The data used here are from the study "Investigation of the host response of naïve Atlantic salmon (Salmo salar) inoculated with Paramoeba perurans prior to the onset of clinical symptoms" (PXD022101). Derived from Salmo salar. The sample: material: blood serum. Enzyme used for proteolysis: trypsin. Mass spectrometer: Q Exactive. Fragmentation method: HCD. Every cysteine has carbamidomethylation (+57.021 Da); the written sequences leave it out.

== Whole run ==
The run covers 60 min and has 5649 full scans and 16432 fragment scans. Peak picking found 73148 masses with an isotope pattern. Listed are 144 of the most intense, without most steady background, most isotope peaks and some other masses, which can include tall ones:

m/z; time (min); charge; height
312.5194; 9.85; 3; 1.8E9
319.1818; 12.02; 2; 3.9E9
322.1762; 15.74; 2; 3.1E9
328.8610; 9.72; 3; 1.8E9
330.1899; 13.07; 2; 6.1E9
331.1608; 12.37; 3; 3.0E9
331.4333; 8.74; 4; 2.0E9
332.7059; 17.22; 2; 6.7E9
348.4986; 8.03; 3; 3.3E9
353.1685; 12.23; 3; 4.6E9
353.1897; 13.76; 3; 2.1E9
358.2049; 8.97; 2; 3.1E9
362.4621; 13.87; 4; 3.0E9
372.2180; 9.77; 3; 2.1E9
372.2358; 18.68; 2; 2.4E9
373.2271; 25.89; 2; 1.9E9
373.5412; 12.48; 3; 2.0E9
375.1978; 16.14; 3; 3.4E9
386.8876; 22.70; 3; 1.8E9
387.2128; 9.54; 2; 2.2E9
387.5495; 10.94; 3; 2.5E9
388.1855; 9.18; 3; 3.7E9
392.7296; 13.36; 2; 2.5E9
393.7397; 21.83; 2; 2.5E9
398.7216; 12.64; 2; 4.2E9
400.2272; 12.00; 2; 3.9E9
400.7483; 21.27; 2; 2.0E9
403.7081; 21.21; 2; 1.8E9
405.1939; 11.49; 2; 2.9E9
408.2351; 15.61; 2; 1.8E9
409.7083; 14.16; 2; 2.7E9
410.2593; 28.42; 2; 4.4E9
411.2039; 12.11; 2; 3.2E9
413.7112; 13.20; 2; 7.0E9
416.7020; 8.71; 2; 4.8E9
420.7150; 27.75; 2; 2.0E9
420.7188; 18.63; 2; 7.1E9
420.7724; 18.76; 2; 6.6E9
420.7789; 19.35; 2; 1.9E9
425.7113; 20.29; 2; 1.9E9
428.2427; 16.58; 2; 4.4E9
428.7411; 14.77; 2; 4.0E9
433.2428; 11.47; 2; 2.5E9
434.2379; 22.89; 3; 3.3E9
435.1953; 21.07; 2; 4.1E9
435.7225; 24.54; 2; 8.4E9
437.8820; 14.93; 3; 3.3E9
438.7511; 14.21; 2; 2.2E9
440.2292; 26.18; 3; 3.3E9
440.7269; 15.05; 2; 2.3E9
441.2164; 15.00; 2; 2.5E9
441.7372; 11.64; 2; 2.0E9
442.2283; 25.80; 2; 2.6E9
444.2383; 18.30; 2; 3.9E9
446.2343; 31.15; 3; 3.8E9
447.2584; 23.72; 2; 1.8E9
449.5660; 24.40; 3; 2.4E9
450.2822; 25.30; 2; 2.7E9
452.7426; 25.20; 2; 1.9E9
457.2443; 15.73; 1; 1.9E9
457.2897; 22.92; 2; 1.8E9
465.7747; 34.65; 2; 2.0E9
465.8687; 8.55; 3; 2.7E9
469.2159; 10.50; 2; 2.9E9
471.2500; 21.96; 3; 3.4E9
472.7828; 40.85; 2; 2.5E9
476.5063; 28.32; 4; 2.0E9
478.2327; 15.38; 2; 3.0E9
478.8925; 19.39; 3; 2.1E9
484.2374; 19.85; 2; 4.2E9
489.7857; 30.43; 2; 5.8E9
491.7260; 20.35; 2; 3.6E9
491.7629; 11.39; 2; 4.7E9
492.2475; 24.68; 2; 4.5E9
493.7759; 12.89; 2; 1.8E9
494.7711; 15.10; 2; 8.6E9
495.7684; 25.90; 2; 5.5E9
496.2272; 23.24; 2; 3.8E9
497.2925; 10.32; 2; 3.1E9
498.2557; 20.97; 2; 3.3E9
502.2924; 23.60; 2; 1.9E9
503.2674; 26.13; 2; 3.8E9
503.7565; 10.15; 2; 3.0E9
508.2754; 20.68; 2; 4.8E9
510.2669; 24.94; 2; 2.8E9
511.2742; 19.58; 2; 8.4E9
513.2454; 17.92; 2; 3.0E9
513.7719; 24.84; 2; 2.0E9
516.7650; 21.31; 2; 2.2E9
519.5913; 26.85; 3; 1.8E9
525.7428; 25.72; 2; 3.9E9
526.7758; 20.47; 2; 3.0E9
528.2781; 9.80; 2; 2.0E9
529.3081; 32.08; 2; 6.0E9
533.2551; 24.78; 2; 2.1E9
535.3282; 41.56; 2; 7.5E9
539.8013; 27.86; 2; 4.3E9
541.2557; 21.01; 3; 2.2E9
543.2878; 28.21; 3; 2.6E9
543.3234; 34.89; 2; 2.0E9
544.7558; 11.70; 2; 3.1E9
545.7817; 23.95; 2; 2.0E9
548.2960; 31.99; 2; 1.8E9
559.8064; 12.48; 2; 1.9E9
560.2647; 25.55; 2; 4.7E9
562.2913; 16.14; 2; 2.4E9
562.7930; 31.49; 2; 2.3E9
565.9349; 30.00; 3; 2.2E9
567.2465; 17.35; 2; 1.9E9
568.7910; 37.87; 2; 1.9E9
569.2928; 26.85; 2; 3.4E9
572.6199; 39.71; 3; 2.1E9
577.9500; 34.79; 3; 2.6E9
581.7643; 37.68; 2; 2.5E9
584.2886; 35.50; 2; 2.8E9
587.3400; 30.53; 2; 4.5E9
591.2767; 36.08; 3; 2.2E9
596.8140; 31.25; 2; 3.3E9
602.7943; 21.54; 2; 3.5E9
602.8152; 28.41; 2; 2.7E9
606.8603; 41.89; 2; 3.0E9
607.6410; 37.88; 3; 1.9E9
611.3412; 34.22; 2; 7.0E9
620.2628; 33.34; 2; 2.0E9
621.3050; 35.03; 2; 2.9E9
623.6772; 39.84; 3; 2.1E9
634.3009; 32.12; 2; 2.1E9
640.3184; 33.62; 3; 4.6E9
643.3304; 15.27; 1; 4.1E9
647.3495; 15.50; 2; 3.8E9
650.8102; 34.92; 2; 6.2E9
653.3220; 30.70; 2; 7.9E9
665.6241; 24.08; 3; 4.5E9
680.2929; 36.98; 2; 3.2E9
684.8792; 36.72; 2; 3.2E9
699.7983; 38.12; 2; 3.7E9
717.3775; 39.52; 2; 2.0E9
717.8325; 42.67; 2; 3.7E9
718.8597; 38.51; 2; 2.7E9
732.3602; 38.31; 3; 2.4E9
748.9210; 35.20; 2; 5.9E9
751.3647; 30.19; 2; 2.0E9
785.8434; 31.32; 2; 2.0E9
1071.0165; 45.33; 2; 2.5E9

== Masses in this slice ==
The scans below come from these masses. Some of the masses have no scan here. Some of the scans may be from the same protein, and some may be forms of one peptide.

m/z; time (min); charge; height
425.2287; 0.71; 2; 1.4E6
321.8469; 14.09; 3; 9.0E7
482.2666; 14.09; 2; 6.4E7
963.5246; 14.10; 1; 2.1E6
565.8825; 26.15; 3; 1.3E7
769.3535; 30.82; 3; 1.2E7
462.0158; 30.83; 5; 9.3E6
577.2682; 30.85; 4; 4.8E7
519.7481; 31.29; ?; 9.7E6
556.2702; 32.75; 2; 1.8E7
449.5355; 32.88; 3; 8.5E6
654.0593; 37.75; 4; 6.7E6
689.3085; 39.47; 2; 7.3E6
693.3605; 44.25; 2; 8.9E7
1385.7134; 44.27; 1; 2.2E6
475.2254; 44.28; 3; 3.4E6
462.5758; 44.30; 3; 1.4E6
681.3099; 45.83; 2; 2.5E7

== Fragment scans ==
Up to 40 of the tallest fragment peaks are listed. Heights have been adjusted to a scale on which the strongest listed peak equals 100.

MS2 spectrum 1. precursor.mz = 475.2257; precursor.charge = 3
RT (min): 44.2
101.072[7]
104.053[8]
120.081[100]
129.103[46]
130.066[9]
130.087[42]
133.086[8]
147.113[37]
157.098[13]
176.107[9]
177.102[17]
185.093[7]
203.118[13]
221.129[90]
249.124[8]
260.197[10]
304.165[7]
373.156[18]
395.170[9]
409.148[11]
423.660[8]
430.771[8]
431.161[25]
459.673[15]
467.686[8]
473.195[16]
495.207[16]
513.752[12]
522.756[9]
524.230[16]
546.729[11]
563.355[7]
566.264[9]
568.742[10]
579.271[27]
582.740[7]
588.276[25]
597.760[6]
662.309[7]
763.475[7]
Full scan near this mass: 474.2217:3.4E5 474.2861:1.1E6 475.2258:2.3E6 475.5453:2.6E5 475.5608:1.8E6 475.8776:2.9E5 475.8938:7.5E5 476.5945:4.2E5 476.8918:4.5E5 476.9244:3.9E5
Shortlist:
#1 TFMGATVDGVFLK and a calcium ion in place of two protons (+37.947 Da), position not fixed by the fragments (prob. 40%)
From: Carboxylic ester hydrolase (ces3, A0A1S3KM69), if the peptide is right
Peak identities:
- F immonium, 120.081
- a2, 221.129
- y1-H2O, 129.103
- y1-NH3, 130.087
- y1, 147.113
- y11-H2O(2+), 579.271
- y11(2+), 588.276
- int. GV, 157.098
- y10-H2O(2+), 513.752
- y2, 260.197
- y10(2+), 522.756
- b2, 249.124
- M immonium, 104.053
- y5, 563.355
- int. GVF, 304.165

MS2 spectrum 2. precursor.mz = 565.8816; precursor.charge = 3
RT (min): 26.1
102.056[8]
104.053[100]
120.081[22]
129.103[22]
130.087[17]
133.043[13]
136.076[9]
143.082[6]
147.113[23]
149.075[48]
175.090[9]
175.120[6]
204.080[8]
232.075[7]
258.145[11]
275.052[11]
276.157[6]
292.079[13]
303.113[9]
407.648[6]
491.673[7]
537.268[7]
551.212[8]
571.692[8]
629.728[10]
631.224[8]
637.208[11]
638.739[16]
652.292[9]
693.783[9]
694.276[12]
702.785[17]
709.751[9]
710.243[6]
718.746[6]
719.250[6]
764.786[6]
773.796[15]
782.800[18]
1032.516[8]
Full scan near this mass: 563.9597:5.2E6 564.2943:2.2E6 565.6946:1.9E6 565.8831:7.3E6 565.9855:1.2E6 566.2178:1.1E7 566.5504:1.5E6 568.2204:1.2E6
Shortlist: no reliable match

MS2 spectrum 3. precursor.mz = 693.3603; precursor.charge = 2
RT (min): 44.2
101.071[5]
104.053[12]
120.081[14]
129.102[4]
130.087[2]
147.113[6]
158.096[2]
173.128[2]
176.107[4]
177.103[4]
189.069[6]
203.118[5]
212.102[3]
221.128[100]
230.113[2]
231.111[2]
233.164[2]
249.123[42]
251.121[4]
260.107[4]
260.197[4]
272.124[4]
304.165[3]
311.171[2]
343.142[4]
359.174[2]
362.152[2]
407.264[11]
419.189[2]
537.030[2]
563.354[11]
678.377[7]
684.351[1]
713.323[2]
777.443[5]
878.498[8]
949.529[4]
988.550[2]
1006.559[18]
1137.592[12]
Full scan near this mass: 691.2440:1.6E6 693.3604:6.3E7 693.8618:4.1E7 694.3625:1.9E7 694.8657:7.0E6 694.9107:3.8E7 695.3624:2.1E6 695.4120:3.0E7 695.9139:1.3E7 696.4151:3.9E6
Shortlist:
#1 TFMGATVDGVFLK (prob. 99%)
From: Carboxylic ester hydrolase (ces3, A0A1S3KM69)
Peak identities:
- a2, 221.128
- b2, 249.123
- y10, 1006.559
- F immonium, 120.081
- y11, 1137.592
- M immonium, 104.053
- y3, 407.264
- y5, 563.354
- y8, 878.498
- y6, 678.377
- int. MG, 189.069
- y1, 147.113
- y7, 777.443
- y2, 260.197
- y9, 949.529
- int. MGA, 260.107
- int. VDG, 272.124
- y1-H2O, 129.102
- int. GAT-H2O, 212.102
- int. GVF, 304.165
- int. GAT, 230.113
- b3-H2O, 362.152
- y1-NH3, 130.087
- y10-H2O, 988.550
- int. DGVF, 419.189
- b2-H2O, 231.111
- p-H2O(2+), 684.351

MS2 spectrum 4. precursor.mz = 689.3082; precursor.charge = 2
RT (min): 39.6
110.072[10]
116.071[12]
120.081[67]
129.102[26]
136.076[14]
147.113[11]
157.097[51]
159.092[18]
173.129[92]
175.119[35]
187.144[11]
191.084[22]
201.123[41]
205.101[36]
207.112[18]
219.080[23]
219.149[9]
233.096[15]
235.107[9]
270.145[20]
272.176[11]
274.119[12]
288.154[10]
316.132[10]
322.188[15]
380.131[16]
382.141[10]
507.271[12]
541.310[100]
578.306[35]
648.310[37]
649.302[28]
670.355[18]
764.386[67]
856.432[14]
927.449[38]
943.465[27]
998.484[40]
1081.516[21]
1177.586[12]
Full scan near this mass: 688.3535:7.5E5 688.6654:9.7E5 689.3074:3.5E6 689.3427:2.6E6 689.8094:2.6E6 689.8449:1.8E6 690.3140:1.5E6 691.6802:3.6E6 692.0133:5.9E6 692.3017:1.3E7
Shortlist:
#1 TMM[Oxidation]AYWANFAR (prob. 98%)
From: Carboxylic ester hydrolase (ces3, A0A1S3KM69)
Peak identities:
- F immonium, 120.081
- y6, 764.386
- y8, 998.484
- y7, 927.449
- a2, 205.101
- y1, 175.119
- y5, 578.306
- W immonium, 159.092
- b3, 380.131
- b2, 233.096
- Y immonium, 136.076
- y4, 507.271
- int. M[Oxidation]AY, 382.141
- b3-CH4SO, 316.132

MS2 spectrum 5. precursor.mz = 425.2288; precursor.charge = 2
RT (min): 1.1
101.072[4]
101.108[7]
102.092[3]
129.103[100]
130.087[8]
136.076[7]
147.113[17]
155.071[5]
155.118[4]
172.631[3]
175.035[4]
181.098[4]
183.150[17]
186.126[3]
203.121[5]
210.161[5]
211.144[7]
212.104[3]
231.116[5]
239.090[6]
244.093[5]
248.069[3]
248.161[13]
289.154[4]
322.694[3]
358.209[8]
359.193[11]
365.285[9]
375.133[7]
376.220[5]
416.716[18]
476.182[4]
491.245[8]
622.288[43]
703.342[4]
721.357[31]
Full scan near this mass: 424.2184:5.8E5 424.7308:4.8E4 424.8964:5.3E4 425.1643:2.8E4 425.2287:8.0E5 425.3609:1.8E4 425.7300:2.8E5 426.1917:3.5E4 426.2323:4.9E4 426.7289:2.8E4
Shortlist:
#1 KVMDQTK (prob. 99%)
From: Type-4 ice-structuring protein (AFP4, B5X6Y1)
Peak identities:
- y1-H2O, 129.103
- y5, 622.288
- y6, 721.357
- p-NH3(2+), 416.716
- y1, 147.113
- y2, 248.161
- y3-NH3, 359.193
- y1-NH3, 130.087
- y4, 491.245
- y3-H2O, 358.209
- int. MDQ, 375.133
- b2-NH3, 211.144
- a1, 101.108
- y3, 376.220
- int. VM-CO, 203.121
- b2-H2O, 210.161
- int. DQ, 244.093
- int. VM, 231.116
- Q immonium, 101.072
- int. MDQT, 476.182
- b6, 703.342

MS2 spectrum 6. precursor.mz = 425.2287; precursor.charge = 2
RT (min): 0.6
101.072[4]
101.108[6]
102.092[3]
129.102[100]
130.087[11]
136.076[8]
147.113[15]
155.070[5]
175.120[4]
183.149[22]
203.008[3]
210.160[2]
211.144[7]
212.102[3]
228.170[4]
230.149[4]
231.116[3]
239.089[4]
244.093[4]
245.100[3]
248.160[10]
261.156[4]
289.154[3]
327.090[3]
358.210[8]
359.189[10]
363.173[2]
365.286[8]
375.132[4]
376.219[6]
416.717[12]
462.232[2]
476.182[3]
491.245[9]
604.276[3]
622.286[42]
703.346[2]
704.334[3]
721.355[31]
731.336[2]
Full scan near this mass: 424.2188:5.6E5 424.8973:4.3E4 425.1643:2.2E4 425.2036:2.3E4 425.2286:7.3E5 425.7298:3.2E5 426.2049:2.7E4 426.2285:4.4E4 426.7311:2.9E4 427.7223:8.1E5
The same precursor as scan 5. Recurring here: scan 5's b6, y1, y2, y3, y4, y5 and y6.
Shortlist:
#1 KVMDQTK (prob. 99%)
From: Type-4 ice-structuring protein (AFP4, B5X6Y1)
Peak identities:
- y1-H2O, 129.102
- y5, 622.286
- y6, 721.355
- y1, 147.113
- p-NH3(2+), 416.717
- y1-NH3, 130.087
- y3-NH3, 359.189
- y2, 248.160
- y4, 491.245
- y3-H2O, 358.210
- b2-NH3, 211.144
- y3, 376.219
- a1, 101.108
- y2-H2O, 230.149
- int. DQ, 244.093
- b2, 228.170
- Q immonium, 101.072
- int. MDQ, 375.132
- y5-H2O, 604.276
- int. VM, 231.116
- int. MDQT, 476.182
- y6-NH3, 704.334
- b2-H2O, 210.160
- b6, 703.346

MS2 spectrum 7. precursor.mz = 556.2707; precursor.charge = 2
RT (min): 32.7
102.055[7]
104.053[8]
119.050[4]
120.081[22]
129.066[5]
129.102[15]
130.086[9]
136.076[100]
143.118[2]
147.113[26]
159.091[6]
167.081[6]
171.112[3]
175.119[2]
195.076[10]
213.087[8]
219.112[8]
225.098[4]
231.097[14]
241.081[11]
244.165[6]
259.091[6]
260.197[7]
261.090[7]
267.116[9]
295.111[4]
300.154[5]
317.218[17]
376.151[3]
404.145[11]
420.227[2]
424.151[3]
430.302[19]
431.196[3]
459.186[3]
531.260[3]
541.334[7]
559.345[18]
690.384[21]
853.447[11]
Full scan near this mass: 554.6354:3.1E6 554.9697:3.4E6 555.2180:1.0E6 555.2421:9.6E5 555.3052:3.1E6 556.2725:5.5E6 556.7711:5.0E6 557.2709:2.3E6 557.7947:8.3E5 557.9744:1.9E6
Shortlist:
#1 EEYMELGLK (prob. 99%)
From: Carboxylic ester hydrolase (ces3, A0A1S3KM69)
Peak identities:
- Y immonium, 136.076
- y1, 147.113
- y6, 690.384
- y4, 430.302
- y5, 559.345
- y3, 317.218
- y1-H2O, 129.102
- a2, 231.097
- y7, 853.447
- b3-H2O, 404.145
- b2-H2O, 241.081
- int. YM-CO, 267.116
- y1-NH3, 130.086
- M immonium, 104.053
- y2, 260.197
- a1, 102.055
- y5-H2O, 541.334
- int. ME, 261.090
- b2, 259.091
- int. ELG, 300.154
- int. YM, 295.111
- int. MELG, 431.196
- int. EYM, 424.151
- int. LG, 171.112
- int. LG-CO, 143.118

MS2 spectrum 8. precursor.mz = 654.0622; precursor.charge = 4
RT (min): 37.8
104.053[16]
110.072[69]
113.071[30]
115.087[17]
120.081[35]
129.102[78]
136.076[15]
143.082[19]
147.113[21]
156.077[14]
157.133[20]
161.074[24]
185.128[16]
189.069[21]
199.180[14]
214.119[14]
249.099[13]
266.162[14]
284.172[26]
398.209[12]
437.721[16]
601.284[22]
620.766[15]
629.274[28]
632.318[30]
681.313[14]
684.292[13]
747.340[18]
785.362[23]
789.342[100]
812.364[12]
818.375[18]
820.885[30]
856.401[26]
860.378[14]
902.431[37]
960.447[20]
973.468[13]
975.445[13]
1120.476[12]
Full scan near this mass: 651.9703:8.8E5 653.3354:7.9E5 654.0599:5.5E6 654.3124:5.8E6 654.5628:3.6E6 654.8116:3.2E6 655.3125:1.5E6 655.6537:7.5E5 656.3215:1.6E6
Shortlist:
#1 GMLKDEDIAAALQHCAAADSFNHK (prob. 99%)
From: Parvalbumin (pvalb2, B5DGI8)
Peak identities:
- b7, 789.342
- y1-H2O, 129.102
- H immonium, 110.072
- b8, 902.431
- F immonium, 120.081
- y5, 632.318
- y15(2+), 820.885
- y11(2+), 629.274
- y2, 284.172
- y16(2+), 856.401
- a2, 161.074
- y14(2+), 785.362
- b2, 189.069
- y1, 147.113
- int. IA-CO, 157.133
- y9, 960.447
- int. AA, 143.082
- y6, 747.340
- y7, 818.375
- int. AA-CO, 115.087
- int. IA, 185.128
- M immonium, 104.053
- y11-NH3(2+), 620.766
- y2-H2O, 266.162
- int. AAA, 214.119
- b9, 973.468
- y12-H2O(2+), 684.292
- y3, 398.209
- y15-NH3(2+), 812.364
- y10, 1120.476

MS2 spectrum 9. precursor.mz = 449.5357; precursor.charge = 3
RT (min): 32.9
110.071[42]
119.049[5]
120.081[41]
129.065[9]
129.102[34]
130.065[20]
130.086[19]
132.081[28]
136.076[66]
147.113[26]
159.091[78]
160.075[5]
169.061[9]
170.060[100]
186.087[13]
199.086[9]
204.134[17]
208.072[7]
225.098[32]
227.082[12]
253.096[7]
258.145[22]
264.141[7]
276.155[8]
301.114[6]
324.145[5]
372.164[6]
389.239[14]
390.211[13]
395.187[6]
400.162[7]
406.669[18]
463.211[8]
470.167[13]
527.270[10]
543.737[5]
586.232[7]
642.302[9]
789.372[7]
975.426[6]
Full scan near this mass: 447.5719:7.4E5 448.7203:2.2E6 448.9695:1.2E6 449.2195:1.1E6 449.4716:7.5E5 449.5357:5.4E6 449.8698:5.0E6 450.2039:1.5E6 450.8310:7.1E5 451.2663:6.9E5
Shortlist: unassigned

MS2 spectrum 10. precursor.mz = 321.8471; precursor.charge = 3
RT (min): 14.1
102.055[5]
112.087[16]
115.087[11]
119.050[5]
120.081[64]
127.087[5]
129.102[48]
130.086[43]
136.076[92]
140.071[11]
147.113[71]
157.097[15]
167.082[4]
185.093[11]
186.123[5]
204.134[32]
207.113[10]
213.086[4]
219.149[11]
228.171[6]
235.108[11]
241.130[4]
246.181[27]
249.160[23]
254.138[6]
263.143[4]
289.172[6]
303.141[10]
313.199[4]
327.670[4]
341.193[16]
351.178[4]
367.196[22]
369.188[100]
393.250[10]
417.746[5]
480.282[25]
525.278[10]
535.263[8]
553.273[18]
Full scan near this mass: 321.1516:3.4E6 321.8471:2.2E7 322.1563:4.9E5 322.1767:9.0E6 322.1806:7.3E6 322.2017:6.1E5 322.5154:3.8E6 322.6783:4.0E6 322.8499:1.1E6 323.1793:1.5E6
Shortlist:
#1 ETRPSFVK (prob. 99%)
From: Carboxylic ester hydrolase (ces3, A0A1S3KM69)
Peak identities:
- b3-H2O, 369.188
- y1, 147.113
- F immonium, 120.081
- y1-H2O, 129.102
- y1-NH3, 130.086
- y2, 246.181
- y4, 480.282
- b5-H2O, 553.273
- int. RPS, 341.193
- R-NH3 immonium, 112.087
- int. PS-CO, 157.097
- int. PS, 185.093
- int. SF, 235.108
- y3, 393.250
- int. SF-CO, 207.113
- y5(2+), 289.172
- y2-H2O, 228.171
- y7(2+), 417.746
- a1, 102.055
- b2-H2O, 213.086
- int. PS-H2O, 167.082

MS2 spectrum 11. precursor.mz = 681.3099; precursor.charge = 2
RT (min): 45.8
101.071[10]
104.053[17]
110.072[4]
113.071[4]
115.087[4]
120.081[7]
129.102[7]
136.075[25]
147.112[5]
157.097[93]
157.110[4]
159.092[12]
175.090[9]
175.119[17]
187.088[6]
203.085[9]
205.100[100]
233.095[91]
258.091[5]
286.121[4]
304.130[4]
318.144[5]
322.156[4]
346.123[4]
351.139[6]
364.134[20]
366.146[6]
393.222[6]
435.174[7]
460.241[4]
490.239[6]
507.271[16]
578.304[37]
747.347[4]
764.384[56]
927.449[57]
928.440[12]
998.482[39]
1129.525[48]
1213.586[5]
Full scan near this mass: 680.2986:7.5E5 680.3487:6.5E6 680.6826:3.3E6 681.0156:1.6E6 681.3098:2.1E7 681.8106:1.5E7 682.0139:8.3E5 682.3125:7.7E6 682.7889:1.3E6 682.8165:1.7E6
Relative to scan 4, the neutral mass is about 16.00 Da lighter. Shared peaks include that scan's b2, y1, y4, y5, y6, y7 and y8. Moved by the same mass: scan 4's b3 to 364.134.
Shortlist:
#1 TMMAYWANFAR (prob. 99%)
From: Carboxylic ester hydrolase (ces3, A0A1S3KM69)
Peak identities:
- a2, 205.100
- b2, 233.095
- y7, 927.449
- y6, 764.384
- y9, 1129.525
- y8, 998.482
- y5, 578.304
- Y immonium, 136.075
- b3, 364.134
- M immonium, 104.053
- y1, 175.119
- y4, 507.271
- W immonium, 159.092
- int. MA, 203.085
- int. MA-CO, 175.090
- F immonium, 120.081
- b4, 435.174
- int. MAY, 366.146
- y3, 393.222
- y4-NH3, 490.239
- b3-H2O, 346.123
- y6-NH3, 747.347

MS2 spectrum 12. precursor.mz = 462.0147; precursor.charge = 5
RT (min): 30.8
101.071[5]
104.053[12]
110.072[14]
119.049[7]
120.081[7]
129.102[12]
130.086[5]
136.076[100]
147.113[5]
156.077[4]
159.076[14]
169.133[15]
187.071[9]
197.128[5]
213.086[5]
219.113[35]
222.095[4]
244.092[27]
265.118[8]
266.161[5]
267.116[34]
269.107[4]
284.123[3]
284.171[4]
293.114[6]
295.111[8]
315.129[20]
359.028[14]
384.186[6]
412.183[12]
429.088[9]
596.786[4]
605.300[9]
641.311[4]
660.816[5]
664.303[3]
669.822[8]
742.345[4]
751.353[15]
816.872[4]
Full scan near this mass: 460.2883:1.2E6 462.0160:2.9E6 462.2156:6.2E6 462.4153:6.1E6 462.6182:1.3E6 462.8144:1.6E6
Shortlist:
#1 DAGAPVYMYEFQHRPEMHK (prob. 99%)
From: Carboxylic ester hydrolase (ces3, A0A1S3KM69)
Peak identities:
- Y immonium, 136.076
- int. YM-CO, 267.116
- b3, 244.092
- b4, 315.129
- int. PV-CO, 169.133
- y11(2+), 751.353
- a2, 159.076
- H immonium, 110.072
- y1-H2O, 129.102
- b5, 412.183
- M immonium, 104.053
- b2, 187.071
- y9(2+), 605.300
- y10(2+), 669.822
- int. YE-CO, 265.118
- int. YM, 295.111
- F immonium, 120.081
- int. YE, 293.114
- a5, 384.186
- y1-NH3, 130.086
- y1, 147.113
- int. PV, 197.128
- y10-H2O(2+), 660.816
- y2-H2O, 266.161
- Q immonium, 101.071
- y9-NH3(2+), 596.786
- y12(2+), 816.872
- int. MH, 269.107
- y2, 284.171
- y5, 641.311
- y11-H2O(2+), 742.345

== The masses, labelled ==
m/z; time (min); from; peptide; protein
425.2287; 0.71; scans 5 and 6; KVMDQTK; AFP4
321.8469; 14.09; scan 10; ETRPSFVK; ces3
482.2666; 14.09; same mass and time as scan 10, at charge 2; ETRPSFVK; ces3
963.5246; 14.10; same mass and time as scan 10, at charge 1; ETRPSFVK; ces3
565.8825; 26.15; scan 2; unassigned; -
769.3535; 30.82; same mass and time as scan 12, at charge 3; DAGAPVYMYEFQHRPEMHK; ces3
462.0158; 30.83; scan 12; DAGAPVYMYEFQHRPEMHK; ces3
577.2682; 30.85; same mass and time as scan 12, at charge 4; DAGAPVYMYEFQHRPEMHK; ces3
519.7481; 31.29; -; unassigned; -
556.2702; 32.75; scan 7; EEYMELGLK; ces3
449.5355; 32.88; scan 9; unassigned; -
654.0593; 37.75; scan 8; GMLKDEDIAAALQHCAAADSFNHK; pvalb2
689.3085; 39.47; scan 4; TMM[Oxidation]AYWANFAR; ces3
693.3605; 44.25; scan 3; TFMGATVDGVFLK; ces3
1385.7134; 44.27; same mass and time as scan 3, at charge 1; TFMGATVDGVFLK; ces3
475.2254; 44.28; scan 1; TFMGATVDGVFLK with a calcium ion in place of two protons (+37.947 Da) (unlocalised) (only a guess); ces3, if the peptide is right
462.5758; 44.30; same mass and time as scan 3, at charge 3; TFMGATVDGVFLK; ces3
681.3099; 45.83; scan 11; TMMAYWANFAR; ces3

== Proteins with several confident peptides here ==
- Scans 3, 4, 7, 10, 11 and 12: 5 peptides of Carboxylic ester hydrolase (ces3, A0A1S3KM69). These scans cover residues 317-329, 436-462, 498-508 and 527-535 of its 569 residues. Scan 1 may belong here too.